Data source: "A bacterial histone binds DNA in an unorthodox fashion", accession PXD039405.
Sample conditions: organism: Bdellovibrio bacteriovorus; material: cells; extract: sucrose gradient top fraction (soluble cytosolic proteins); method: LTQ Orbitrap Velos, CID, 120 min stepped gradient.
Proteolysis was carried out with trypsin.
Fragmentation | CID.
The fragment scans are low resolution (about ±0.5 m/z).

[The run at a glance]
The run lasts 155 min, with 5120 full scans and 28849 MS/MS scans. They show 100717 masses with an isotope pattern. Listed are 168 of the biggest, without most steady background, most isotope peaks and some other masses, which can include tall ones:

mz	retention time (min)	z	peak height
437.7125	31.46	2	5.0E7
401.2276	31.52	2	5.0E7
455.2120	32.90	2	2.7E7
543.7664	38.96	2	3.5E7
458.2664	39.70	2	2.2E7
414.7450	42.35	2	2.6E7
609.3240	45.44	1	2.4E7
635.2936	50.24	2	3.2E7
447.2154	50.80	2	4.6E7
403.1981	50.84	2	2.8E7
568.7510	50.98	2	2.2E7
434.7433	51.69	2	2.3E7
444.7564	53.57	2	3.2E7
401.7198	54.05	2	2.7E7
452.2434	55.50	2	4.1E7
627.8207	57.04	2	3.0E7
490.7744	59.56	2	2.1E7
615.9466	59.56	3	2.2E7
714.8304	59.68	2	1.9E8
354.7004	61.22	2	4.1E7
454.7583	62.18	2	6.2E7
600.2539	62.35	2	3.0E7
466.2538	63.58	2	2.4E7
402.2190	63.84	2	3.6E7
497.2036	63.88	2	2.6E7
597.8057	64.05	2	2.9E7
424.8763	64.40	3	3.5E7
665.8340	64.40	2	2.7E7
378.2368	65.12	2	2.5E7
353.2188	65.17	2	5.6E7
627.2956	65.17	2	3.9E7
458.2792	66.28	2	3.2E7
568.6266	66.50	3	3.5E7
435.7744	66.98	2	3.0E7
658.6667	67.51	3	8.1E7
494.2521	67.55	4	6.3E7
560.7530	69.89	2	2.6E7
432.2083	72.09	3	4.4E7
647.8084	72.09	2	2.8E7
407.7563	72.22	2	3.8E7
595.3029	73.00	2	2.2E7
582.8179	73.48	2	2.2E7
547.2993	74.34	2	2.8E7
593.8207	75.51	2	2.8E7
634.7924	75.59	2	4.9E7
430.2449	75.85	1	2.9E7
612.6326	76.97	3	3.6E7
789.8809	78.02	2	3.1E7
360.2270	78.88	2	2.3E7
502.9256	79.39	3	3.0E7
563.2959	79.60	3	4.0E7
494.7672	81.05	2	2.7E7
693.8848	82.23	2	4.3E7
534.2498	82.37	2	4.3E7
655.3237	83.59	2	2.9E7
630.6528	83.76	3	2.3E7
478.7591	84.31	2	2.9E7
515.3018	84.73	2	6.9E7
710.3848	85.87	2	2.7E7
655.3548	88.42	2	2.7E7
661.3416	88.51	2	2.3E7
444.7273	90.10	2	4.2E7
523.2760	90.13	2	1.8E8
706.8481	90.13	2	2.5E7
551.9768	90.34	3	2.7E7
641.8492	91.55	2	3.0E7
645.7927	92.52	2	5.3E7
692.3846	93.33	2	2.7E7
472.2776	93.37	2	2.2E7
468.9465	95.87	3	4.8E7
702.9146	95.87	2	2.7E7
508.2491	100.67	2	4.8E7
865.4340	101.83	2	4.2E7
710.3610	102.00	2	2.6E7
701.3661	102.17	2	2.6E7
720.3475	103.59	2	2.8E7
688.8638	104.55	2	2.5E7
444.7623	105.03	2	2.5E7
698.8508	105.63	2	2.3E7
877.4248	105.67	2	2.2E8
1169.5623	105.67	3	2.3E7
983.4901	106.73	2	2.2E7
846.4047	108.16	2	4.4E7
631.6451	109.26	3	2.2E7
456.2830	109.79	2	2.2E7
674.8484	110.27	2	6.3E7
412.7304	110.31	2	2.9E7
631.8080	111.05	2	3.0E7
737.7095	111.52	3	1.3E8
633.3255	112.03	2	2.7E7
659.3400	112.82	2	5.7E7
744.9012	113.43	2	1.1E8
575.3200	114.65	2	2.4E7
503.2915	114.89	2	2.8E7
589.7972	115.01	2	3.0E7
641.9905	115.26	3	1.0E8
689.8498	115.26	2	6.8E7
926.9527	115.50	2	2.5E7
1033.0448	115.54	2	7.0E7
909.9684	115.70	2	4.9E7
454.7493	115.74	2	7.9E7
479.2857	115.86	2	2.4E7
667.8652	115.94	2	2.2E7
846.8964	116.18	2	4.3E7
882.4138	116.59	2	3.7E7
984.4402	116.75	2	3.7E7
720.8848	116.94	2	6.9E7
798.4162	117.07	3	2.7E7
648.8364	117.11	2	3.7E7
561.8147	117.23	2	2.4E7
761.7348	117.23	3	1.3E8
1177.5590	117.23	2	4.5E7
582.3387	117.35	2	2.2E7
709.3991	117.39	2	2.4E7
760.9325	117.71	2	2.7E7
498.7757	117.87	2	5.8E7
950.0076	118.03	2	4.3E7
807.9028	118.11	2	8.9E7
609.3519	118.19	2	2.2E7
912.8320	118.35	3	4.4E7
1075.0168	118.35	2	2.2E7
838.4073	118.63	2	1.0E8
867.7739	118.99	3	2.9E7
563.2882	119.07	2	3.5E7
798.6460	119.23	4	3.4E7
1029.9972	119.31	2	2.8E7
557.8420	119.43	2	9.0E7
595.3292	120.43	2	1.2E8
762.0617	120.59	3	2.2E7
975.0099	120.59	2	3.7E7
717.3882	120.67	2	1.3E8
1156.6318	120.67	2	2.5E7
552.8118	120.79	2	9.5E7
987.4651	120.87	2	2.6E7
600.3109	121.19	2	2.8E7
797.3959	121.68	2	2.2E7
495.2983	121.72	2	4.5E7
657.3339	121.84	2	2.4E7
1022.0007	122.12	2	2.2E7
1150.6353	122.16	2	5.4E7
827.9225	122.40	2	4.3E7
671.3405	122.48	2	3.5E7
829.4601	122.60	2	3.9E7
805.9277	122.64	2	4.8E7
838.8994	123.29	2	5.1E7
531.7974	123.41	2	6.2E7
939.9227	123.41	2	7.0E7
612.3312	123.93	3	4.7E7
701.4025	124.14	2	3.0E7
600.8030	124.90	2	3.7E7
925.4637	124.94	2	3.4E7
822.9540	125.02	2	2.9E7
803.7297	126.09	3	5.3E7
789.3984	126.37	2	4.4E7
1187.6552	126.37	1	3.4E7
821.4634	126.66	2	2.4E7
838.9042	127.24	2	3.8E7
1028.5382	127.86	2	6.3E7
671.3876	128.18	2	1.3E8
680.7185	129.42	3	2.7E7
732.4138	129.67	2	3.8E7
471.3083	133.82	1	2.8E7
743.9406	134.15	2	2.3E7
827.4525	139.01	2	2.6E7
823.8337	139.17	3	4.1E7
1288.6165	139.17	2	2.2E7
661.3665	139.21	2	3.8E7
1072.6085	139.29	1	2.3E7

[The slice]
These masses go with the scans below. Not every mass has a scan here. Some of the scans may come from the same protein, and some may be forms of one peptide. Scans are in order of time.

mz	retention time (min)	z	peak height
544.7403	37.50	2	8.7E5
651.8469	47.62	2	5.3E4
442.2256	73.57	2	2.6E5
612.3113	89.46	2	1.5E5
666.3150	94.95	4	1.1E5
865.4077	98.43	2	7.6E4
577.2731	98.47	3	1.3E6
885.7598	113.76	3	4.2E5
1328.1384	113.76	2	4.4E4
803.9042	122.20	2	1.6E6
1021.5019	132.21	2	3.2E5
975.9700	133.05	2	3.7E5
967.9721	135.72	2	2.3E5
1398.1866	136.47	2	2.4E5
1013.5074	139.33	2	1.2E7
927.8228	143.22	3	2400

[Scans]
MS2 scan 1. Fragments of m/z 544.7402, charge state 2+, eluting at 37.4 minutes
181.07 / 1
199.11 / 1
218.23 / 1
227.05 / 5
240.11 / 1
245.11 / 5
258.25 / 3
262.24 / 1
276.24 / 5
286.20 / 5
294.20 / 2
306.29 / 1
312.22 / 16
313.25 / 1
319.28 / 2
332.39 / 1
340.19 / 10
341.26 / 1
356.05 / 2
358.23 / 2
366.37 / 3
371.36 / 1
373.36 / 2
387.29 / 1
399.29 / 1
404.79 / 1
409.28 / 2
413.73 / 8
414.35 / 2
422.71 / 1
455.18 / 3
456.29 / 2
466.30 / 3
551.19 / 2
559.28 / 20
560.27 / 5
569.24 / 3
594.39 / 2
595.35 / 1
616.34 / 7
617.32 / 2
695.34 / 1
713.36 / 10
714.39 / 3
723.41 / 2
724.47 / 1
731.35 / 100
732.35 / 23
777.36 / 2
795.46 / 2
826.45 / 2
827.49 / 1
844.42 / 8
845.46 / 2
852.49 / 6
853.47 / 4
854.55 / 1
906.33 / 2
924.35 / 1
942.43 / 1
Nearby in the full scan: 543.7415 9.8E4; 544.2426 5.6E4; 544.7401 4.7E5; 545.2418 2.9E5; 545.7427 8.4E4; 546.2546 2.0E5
What each peak is: 276.24: y2 +EK; 559.28: y5 +GPE; 616.34: y6 +G; 731.35: y7 +N(deam); 366.37: y7 2+; 844.42: y8 +I; 245.11: b2 +ED; 358.23: b3 +I; 258.25: y2-H2O; 713.36: y7-H2O; 826.45: y8-H2O; 413.73: y8-H2O 2+; 227.05: b2-H2O; 340.19: b3-H2O; 455.18: b4-H2O; 569.24: b6-H2O; 560.27: y5 iso1; 617.32: y6 iso1; 732.35: y7 iso1; 845.46: y8 iso1
Putative IDs:
1. EDIN(deam)GGPEEK	0.98

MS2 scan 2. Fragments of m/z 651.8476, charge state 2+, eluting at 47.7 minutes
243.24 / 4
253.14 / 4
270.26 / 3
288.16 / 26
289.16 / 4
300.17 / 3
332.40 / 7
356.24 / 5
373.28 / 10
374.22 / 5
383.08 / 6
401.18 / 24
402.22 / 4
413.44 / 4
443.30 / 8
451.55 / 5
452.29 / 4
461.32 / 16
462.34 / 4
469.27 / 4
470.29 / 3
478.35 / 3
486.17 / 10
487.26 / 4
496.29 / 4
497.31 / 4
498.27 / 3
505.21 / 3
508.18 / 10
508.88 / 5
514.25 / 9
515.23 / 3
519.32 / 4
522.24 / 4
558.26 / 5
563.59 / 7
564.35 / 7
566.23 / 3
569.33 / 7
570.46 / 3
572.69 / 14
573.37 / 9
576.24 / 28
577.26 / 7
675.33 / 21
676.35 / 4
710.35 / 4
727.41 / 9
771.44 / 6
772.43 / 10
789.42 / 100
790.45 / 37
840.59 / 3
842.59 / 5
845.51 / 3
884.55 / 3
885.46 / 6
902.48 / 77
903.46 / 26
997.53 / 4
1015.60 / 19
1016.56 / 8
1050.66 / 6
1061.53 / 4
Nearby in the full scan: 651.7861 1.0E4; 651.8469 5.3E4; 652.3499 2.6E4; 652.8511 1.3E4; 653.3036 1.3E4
What each peak is: 461.32: y3 +EK(cam)K; 576.24: y4 +D; 675.33: y5 +V; 789.42: y6 +N; 902.48: y7 +I; 1015.60: y8 +I; 508.18: y8 2+; 572.69: y9 2+ +E; 288.16: b3 +TGE; 401.18: b4 +I; 514.25: b5 +I; 727.41: b7 +NV; 443.30: y3-H2O; 558.26: y4-H2O; 771.44: y6-H2O; 772.43: y6-NH3; 884.55: y7-H2O; 885.46: y7-NH3; 997.53: y8-H2O; 270.26: b3-H2O; 496.29: b5-H2O; 710.35: b7-NH3; 373.28: a4; 402.22: b4 iso1; 462.34: y3 iso1; 515.23: b5 iso1; 577.26: y4 iso1; 676.35: y5 iso1; 790.45: y6 iso1; 903.46: y7 iso1; 1016.56: y8 iso1
Putative IDs:
1. TGEIINVDEK(cam)K	0.70

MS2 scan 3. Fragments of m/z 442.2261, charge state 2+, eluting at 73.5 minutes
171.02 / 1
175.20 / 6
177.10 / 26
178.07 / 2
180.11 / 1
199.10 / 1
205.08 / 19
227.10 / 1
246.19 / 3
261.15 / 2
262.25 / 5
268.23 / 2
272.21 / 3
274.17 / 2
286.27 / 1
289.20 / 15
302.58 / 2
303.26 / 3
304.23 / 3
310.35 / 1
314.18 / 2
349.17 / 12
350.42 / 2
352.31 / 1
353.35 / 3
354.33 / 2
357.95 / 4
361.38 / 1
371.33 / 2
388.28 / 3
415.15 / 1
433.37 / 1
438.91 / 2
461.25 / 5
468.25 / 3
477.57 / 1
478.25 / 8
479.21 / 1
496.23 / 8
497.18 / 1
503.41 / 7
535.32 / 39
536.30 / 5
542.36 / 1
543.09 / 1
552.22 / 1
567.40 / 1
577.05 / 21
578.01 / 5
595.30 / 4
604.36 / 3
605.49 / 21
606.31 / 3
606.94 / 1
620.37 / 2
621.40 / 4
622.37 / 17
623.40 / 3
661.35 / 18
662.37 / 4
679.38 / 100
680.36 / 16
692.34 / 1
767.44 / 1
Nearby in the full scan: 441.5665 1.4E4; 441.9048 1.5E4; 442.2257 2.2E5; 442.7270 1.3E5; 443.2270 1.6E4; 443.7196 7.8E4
What each peak is: 175.20: y1 +R; 289.20: y2 +N; 388.28: y3 +V; 535.32: y4 +F; 622.37: y5 +S; 679.38: y6 +G; 205.08: b2 +GF; 262.25: b3 +G; 349.17: b4 +S; 496.23: b5 +F; 595.30: b6 +V; 272.21: y2-NH3; 604.36: y5-H2O; 661.35: y6-H2O; 478.25: b5-H2O; 177.10: a2; 468.25: a5; 479.21: b5-H2O iso1; 497.18: b5 iso1; 536.30: y4 iso1; 623.40: y5 iso1; 680.36: y6 iso1
Putative IDs:
1. GFGSFVNR	0.99

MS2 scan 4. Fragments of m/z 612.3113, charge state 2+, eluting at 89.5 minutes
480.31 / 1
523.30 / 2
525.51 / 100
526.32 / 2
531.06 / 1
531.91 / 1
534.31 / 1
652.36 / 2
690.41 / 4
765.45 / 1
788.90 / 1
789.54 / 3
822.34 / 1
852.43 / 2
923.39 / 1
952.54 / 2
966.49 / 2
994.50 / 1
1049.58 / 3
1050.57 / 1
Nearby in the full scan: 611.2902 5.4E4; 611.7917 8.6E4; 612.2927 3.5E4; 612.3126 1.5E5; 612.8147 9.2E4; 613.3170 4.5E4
What each peak is: 690.41: y6; 789.54: y7 +V; 525.51: y9 2+ +PY; 534.31: b5
Putative IDs:
1. SSPYVDLDVTK	0.90

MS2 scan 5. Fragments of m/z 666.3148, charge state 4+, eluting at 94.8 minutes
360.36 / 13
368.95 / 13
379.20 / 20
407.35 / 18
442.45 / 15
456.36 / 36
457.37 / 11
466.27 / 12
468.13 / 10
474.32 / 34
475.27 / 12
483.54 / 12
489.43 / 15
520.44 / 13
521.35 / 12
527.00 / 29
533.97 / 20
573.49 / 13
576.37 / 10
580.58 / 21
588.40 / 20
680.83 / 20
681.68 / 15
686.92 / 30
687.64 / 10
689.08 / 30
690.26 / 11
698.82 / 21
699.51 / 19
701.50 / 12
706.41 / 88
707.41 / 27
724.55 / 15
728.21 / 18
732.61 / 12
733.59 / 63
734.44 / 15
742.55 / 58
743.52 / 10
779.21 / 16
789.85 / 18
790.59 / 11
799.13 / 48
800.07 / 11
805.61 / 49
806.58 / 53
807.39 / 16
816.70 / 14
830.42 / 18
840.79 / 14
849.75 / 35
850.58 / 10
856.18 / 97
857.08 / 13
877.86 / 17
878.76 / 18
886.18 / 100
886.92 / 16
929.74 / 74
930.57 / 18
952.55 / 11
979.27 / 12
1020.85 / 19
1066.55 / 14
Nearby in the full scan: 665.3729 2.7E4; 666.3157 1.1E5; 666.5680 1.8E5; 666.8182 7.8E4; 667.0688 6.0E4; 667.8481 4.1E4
What each peak is: 360.36: y3 +NAR; 474.32: y4 +N; 706.41: y6 +TM; 805.61: y7 +V; 952.55: y8 +F; 1066.55: y9 +N; 533.97: y9 2+; 368.95: b6 2+; 442.45: b7 2+ +F; 520.44: b9 2+ +VG; 742.55: b13 2+; 799.13: b14 2+ +I; 856.18: b15 2+ +N; 929.74: b16 2+ +F; 979.27: b17 2+ +V; 806.58: b21 3+; 456.36: y4-H2O; 733.59: b13-H2O 2+; 698.82: b12 2+ or y12 2+; 457.37: y4-H2O iso1; 475.27: y4 iso1; 707.41: y6 iso1
Putative IDs:
1. RDPETHFVGNNESINFVTMNNAR	0.99

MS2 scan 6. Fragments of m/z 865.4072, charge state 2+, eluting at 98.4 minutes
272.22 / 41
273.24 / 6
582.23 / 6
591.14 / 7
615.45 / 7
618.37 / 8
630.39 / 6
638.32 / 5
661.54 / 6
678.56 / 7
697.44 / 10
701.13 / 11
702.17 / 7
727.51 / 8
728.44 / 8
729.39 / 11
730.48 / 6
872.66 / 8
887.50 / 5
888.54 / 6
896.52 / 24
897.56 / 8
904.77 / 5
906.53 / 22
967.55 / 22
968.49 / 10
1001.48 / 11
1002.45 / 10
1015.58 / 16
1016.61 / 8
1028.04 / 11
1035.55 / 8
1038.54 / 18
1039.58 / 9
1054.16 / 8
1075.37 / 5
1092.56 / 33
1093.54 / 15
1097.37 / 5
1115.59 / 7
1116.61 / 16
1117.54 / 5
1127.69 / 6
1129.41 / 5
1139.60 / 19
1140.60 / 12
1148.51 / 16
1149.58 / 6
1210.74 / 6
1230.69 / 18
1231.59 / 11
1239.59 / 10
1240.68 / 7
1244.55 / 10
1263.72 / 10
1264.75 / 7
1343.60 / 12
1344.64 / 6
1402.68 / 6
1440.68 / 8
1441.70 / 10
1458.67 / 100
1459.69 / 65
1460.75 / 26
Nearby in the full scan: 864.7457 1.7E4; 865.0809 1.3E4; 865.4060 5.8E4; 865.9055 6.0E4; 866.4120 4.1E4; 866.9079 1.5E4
What each peak is: 272.22: y2 +PR; 615.45: y5 +EVD; 728.44: y6 +I; 872.66: y8 +GS; 1001.48: y9 +E; 1148.51: y10 +F; 1263.72: y11 +D; 701.13: y12 2+ +H; 582.23: b5; 729.39: b6 +F; 1002.45: b9 +EGS; 1115.59: b10 +I; 1244.55: b11 +E; 1343.60: b12 +V; 1458.67: b13 +D; 1440.68: b13-H2O; 887.50: a8; 730.48: b6 iso1; 1149.58: y10 iso1; 1264.75: y11 iso1; 1344.64: b12 iso1; 1459.69: b13 iso1
Putative IDs:
1. IDTHDFEGSIEVDPR	0.99

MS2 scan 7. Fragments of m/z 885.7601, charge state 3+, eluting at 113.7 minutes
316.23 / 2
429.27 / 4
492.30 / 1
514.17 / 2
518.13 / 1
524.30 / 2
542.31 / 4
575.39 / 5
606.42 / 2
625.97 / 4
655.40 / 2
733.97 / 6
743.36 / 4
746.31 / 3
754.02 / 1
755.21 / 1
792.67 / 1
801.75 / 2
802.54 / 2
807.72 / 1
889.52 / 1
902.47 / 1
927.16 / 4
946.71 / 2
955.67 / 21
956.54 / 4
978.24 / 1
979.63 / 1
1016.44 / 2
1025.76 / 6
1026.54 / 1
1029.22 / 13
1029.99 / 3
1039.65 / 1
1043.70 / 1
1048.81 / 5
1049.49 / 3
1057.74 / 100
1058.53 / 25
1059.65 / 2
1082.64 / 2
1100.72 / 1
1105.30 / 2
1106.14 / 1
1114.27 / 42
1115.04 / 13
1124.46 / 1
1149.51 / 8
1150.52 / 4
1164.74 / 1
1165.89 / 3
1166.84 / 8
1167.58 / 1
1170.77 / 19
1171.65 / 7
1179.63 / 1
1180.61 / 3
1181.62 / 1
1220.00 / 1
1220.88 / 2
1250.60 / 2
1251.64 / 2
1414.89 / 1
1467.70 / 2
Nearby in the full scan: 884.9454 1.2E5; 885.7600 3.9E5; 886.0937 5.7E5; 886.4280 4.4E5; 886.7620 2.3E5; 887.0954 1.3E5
What each peak is: 655.40: y5; 1149.51: y9; 575.39: y9 2+; 1250.60: y10 +T; 625.97: y10 2+; 733.97: y12 2+ +SE; 927.16: y16 2+; 955.67: y17 2+ +G; 1029.22: y18 2+ +M(ox); 1057.74: y19 2+ +G; 1114.27: y20 2+ +L; 1170.77: y21 2+ +L; 316.23: b3 +TDV; 429.27: b4 +L; 542.31: b5 +L; 746.31: b7 +GM(ox); 524.30: b5-H2O; 1150.52: y9 iso1; 1251.64: y10 iso1
Putative IDs:
1. TDVLLGM(ox)GVSSISETPYSFHQNEK	0.99

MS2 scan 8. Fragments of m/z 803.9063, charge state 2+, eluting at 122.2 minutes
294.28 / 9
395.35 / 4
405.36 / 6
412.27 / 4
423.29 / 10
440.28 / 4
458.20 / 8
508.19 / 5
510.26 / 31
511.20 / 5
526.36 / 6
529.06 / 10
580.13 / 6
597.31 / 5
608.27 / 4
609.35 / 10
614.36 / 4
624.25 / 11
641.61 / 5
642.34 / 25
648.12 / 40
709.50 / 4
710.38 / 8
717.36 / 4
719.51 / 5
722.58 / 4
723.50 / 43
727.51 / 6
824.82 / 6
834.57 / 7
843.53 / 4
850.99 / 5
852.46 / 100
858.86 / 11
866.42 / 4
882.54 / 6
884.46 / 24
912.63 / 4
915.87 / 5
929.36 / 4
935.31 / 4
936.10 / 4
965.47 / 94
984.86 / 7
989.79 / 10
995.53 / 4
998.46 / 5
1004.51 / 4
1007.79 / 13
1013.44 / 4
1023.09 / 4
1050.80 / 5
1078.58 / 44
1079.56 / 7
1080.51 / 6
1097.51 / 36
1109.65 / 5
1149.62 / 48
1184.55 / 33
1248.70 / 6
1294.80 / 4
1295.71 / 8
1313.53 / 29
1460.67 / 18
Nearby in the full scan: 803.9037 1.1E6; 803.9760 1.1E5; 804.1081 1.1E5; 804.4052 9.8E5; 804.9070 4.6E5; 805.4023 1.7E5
What each peak is: 294.28: y2 +FK; 423.29: y3 +E; 510.26: y4 +S; 609.35: y5 +V; 723.50: y6 +N; 852.46: y7 +E; 965.47: y8 +L; 1078.58: y9 +L; 1149.62: y10 +A; 1248.70: y11 +V; 458.20: b5; 529.06: b6 +A; 642.34: b7 +L; 884.46: b9 +LE; 998.46: b10 +N; 1097.51: b11 +V; 1184.55: b12 +S; 1313.53: b13 +E; 1460.67: b14 +F; 440.28: b5-H2O; 624.25: b7-H2O; 866.42: b9-H2O; 1295.71: b13-H2O; 614.36: a7
Putative IDs:
1. GGDEVALLENVSEFK	0.99

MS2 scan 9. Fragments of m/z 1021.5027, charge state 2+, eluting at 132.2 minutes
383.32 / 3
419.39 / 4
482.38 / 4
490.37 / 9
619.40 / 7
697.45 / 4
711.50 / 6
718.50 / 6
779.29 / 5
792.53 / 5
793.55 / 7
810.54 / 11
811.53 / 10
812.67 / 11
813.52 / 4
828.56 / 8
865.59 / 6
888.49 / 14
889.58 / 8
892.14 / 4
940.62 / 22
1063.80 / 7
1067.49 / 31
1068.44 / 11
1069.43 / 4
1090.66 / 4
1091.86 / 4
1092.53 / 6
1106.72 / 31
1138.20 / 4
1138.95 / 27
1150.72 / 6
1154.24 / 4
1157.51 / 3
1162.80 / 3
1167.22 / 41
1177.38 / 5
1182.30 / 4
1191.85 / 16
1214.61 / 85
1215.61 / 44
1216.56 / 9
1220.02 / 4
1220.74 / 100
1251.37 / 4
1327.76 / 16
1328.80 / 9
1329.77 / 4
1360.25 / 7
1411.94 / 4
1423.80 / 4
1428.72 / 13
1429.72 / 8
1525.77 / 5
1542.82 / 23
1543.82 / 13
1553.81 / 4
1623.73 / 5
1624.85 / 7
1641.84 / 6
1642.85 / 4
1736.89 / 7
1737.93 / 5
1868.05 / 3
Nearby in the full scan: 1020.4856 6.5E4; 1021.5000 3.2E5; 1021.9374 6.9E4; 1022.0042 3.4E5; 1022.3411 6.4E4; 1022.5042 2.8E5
What each peak is: 419.39: y3 +LMR; 490.37: y4 +A; 619.40: y5 +E; 718.50: y6 +V; 865.59: y7 +M(ox); 1067.49: y9 +DS; 1214.61: y10 +F; 1327.76: y11 +I; 1428.72: y12 +T; 1542.82: y13 +N; 1641.84: y14 +V; 828.56: b8; 1090.66: b10 +FD; 1423.80: b13 +SM(ox)V; 1623.73: b15 +EA; 1736.89: b16 +L; 1868.05: b17 +M; 1525.77: y13-NH3; 1624.85: y14-NH3; 812.67: y14-H2O 2+; 383.32: b4-H2O; 482.38: b5-H2O; 697.45: b7-H2O; 810.54: b8-H2O; 1068.44: y9 iso1; 1215.61: y10 iso1; 1328.80: y11 iso1; 1429.72: y12 iso1; 1543.82: y13 iso1; 1642.85: y14 iso1; 1737.93: b16 iso1
Putative IDs:
1. AETVVNTIFDSM(ox)VEALMR	0.99

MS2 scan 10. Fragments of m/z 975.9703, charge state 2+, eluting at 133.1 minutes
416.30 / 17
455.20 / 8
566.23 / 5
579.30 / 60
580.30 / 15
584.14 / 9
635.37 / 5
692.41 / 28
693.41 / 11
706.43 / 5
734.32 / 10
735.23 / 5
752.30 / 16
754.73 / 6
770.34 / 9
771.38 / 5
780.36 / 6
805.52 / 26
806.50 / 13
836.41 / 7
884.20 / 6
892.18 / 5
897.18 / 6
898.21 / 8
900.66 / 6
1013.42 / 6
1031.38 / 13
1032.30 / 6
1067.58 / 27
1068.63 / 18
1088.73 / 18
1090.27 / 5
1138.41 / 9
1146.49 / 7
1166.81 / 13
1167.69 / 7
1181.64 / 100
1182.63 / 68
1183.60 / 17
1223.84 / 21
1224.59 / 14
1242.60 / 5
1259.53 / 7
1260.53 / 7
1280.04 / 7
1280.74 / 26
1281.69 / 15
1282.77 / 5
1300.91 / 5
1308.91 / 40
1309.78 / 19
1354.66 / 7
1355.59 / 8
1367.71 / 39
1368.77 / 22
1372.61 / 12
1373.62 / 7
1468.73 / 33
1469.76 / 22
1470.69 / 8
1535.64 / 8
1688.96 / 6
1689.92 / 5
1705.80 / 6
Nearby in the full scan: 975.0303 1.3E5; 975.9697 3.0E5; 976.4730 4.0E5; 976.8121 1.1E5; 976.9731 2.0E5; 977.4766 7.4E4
What each peak is: 416.30: y4; 579.30: y5 +Y; 692.41: y6 +I; 805.52: y7 +L; 1067.58: y9 +FD; 1181.64: y10 +N; 1280.74: y11 +V; 1367.71: y12 +S; 1468.73: y13 +T; 1688.96: y15 +GY; 584.14: b5; 770.34: b7 +SV; 884.20: b8 +N; 1031.38: b9 +F; 1146.49: b10 +D; 1259.53: b11 +L; 1372.61: b12 +I; 1535.64: b13 +Y; 1705.80: b15 +GL; 566.23: b5-H2O; 752.30: b7-H2O; 1013.42: b9-H2O; 1242.60: b11-NH3; 1354.66: b12-H2O; 1355.59: b12-NH3; 455.20: a4; 580.30: y5 iso1; 693.41: y6 iso1; 771.38: b7 iso1; 806.50: y7 iso1; 1032.30: b9 iso1; 1068.63: y9 iso1; 1182.63: y10 iso1; 1281.69: y11 iso1; 1368.77: y12 iso1; 1373.62: b12 iso1; 1469.76: y13 iso1; 1689.92: y15 iso1
Putative IDs:
1. DM(ox)GYTSVNFDLIYGLAR	0.99

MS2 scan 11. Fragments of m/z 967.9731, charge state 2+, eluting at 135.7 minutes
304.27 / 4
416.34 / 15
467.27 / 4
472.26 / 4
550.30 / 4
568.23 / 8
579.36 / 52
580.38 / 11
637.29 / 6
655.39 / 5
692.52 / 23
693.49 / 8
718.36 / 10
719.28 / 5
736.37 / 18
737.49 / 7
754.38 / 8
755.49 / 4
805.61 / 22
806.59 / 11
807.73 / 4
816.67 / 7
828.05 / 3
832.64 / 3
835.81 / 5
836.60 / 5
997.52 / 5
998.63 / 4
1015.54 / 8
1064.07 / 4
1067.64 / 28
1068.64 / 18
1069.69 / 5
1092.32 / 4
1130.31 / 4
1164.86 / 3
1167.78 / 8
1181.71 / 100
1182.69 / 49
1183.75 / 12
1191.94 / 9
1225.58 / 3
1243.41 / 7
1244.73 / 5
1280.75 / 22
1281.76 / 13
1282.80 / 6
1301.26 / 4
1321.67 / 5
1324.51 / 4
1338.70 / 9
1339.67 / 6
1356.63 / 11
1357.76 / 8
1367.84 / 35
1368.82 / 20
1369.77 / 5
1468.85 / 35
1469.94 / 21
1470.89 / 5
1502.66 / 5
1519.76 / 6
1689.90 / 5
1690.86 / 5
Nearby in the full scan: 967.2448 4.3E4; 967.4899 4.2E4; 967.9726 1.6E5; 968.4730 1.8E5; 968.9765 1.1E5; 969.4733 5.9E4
Relative to scan 10, this peptide measures about 15.99 Da lighter. Recurring here: that scan's y5, y6, y7, y9, y10, y11, y12 and y13. Moved by the same mass: scan 10's b5 to 568.23, b7 to 754.38, b9 to 1015.54, b12 to 1356.63, b13 to 1519.76.
What each peak is: 416.34: y4; 579.36: y5 +Y; 692.52: y6 +I; 805.61: y7 +L; 1067.64: y9 +FD; 1181.71: y10 +N; 1280.75: y11 +V; 1367.84: y12 +S; 1468.85: y13 +T; 816.67: y14 2+ +Y; 304.27: b3 +DMG; 467.27: b4 +Y; 568.23: b5 +T; 655.39: b6 +S; 754.38: b7 +V; 1015.54: b9 +NF; 1356.63: b12 +DLI; 1519.76: b13 +Y; 1689.90: b15 +GL; 550.30: b5-H2O; 637.29: b6-H2O; 736.37: b7-H2O; 997.52: b9-H2O; 1225.58: b11-H2O; 1338.70: b12-H2O; 1502.66: b13-NH3; 580.38: y5 iso1; 693.49: y6 iso1; 737.49: b7-H2O iso1; 755.49: b7 iso1; 806.59: y7 iso1; 1068.64: y9 iso1; 1182.69: y10 iso1; 1281.76: y11 iso1; 1357.76: b12 iso1; 1368.82: y12 iso1; 1469.94: y13 iso1; 1690.86: b15 iso1
Putative IDs:
1. DMGYTSVNFDLIYGLAR	0.99

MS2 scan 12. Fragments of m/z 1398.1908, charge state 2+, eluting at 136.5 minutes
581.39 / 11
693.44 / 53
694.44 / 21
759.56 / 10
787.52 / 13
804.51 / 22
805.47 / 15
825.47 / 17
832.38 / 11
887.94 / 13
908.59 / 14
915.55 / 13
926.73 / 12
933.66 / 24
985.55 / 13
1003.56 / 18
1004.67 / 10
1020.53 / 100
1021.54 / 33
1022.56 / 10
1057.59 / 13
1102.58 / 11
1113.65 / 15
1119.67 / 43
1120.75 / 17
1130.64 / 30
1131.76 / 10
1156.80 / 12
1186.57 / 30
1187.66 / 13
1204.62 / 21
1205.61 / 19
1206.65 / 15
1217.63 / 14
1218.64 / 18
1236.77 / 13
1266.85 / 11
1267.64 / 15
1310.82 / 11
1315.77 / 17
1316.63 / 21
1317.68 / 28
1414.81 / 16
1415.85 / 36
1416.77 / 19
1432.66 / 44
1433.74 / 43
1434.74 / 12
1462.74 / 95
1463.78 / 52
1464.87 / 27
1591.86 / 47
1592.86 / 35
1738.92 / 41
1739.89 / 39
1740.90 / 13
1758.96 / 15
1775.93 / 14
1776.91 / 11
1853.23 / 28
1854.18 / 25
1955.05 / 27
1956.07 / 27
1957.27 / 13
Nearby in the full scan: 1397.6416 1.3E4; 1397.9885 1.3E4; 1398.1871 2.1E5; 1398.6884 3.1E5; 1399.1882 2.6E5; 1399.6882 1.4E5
What each peak is: 804.51: y7; 933.66: y8 +E; 1020.53: y9 +S; 1119.67: y10 +V; 1266.85: y11 +F; 1462.74: y13 +VP; 1591.86: y14 +E; 1738.92: y15 +F; 1156.80: y20 2+; 1057.59: b9; 1204.62: b10 +F; 1432.66: b12 +EV; 1775.93: b15 +PFV; 1003.56: y9-NH3; 1102.58: y10-NH3; 581.39: b5-NH3; 693.44: b6-H2O; 825.47: b7-NH3; 1186.57: b10-H2O; 1315.77: b11-H2O; 1316.63: b11-NH3; 1414.81: b12-H2O; 1415.85: b12-NH3; 1758.96: b15-NH3; 787.52: y7-NH3 or y14-H2O 2+; 915.55: a8 or y8-H2O; 1004.67: y9-NH3 iso1; 1021.54: y9 iso1; 1120.75: y10 iso1; 1205.61: b10 iso1; 1416.77: b12-NH3 iso1; 1433.74: b12 iso1; 1463.78: y13 iso1; 1592.86: y14 iso1; 1739.89: y15 iso1; 1776.91: b15 iso1
Putative IDs:
1. EQILNLMTNFEVPFVSEAQENQSK	0.90

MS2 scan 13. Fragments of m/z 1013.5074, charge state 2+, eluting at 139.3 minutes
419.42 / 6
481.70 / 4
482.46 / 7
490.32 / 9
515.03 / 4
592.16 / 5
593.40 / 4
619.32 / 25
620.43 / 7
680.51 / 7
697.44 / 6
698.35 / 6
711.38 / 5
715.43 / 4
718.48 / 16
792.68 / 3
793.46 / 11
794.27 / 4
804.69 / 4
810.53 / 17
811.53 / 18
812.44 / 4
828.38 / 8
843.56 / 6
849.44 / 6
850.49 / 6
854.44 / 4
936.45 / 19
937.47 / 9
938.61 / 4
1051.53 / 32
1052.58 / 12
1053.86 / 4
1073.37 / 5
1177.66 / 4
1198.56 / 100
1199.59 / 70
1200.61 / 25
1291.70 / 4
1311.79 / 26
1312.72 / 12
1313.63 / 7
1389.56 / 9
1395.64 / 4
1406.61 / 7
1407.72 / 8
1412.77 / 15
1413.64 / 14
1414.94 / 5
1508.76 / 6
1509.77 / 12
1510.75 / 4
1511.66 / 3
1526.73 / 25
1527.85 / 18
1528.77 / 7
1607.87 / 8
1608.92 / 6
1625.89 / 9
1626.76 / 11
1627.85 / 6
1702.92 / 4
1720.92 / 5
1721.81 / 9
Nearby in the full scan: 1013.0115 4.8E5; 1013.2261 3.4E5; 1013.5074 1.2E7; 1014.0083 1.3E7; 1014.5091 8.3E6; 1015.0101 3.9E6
Against scan 9, this peptide measures about 15.99 Da lighter. Recurring here: scan 9's b8, y3, y4, y5 and y6. Moved by the same mass: scan 9's b13 to 1407.72, b16 to 1720.92, y7 to 849.44, y9 to 1051.53, y10 to 1198.56.
What each peak is: 419.42: y3 +LMR; 490.32: y4 +A; 619.32: y5 +E; 718.48: y6 +V; 849.44: y7 +M; 936.45: y8 +S; 1051.53: y9 +D; 1198.56: y10 +F; 1311.79: y11 +I; 1412.77: y12 +T; 1526.73: y13 +N; 1625.89: y14 +V; 715.43: b7; 828.38: b8 +I; 1177.66: b11 +FDS; 1407.72: b13 +MV; 1720.92: b16 +EAL; 1395.64: y12-NH3; 1509.77: y13-NH3; 697.44: b7-H2O; 810.53: b8-H2O; 811.53: b8-NH3; 1291.70: b12-NH3; 1389.56: b13-H2O; 1702.92: b16-H2O; 1607.87: b15 or y14-H2O; 620.43: y5 iso1; 812.44: b8-NH3 iso1; 937.47: y8 iso1; 1052.58: y9 iso1; 1199.59: y10 iso1; 1312.72: y11 iso1; 1413.64: y12 iso1; 1510.75: y13-NH3 iso1; 1527.85: y13 iso1; 1626.76: y14 iso1
Putative IDs:
1. AETVVNTIFDSMVEALMR	0.99

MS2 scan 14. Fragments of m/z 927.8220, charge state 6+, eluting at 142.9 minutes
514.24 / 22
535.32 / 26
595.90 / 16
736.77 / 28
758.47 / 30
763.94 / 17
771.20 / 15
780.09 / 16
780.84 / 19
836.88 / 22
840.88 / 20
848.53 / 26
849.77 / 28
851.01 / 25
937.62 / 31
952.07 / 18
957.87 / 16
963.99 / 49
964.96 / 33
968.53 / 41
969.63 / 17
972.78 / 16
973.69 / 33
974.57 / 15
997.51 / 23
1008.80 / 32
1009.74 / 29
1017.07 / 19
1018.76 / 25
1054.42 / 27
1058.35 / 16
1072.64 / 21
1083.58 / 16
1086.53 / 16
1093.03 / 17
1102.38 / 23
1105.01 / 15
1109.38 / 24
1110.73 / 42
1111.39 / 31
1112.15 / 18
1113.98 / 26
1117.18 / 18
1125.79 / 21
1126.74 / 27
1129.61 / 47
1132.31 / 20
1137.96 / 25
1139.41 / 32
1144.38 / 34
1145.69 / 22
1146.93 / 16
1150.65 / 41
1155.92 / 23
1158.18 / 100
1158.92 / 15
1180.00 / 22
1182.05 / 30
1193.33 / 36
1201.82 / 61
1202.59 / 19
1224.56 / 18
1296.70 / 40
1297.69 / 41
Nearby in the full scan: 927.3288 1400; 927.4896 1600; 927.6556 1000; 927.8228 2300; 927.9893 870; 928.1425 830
What each peak is: nothing assigned
Putative IDs: unidentified

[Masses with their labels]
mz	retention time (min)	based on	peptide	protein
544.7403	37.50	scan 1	EDIN(deam)GGPEEK	DNA-binding protein HU (Q6MPX7)
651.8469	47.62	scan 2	TGEIINVDEK(cam)K (uncertain)	DNA-binding protein HU (Q6MPX7), if the peptide is right
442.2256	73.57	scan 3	GFGSFVNR	DNA-binding protein HU (Q6MPX7)
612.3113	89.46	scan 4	SSPYVDLDVTK	Type II secretion system protein J (Q6MMN8)
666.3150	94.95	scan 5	RDPETHFVGNNESINFVTMNNAR	Type II secretion system protein J (Q6MMN8)
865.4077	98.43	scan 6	IDTHDFEGSIEVDPR	hemN
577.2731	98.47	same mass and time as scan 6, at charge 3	IDTHDFEGSIEVDPR	hemN
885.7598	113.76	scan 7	TDVLLGM(ox)GVSSISETPYSFHQNEK	hemN
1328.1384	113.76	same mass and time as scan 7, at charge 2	TDVLLGM(ox)GVSSISETPYSFHQNEK	hemN
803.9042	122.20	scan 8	GGDEVALLENVSEFK	Type II secretion system protein J (Q6MMN8)
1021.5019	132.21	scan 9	AETVVNTIFDSM(ox)VEALMR	DNA-binding protein HU (Q6MPX7)
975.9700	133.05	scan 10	DM(ox)GYTSVNFDLIYGLAR	hemN
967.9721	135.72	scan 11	DMGYTSVNFDLIYGLAR	hemN
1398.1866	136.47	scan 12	EQILNLMTNFEVPFVSEAQENQSK	hemN
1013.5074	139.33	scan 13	AETVVNTIFDSMVEALMR	DNA-binding protein HU (Q6MPX7)
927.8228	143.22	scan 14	not assigned	-

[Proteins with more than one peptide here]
- Scans 1, 3, 9 and 13: 3 peptides of DNA-binding protein HU (Bd0711, Q6MPX7). These scans cover residues 21-38, 46-53 and 87-96 of its 97 residues. Scan 2 may belong here too.
- Scans 4, 5 and 8: 3 peptides of Type II secretion system protein J (Bd1588, Q6MMN8). These scans cover residues 125-147 and 184-209 of its 294 residues.
- Scans 6, 7, 10, 11 and 12: 4 peptides of Coproporphyrinogen-III oxidase (hemN, Q6MHT5). These scans cover residues 135-149, 200-216, 318-341 and 372-395 of its 449 residues.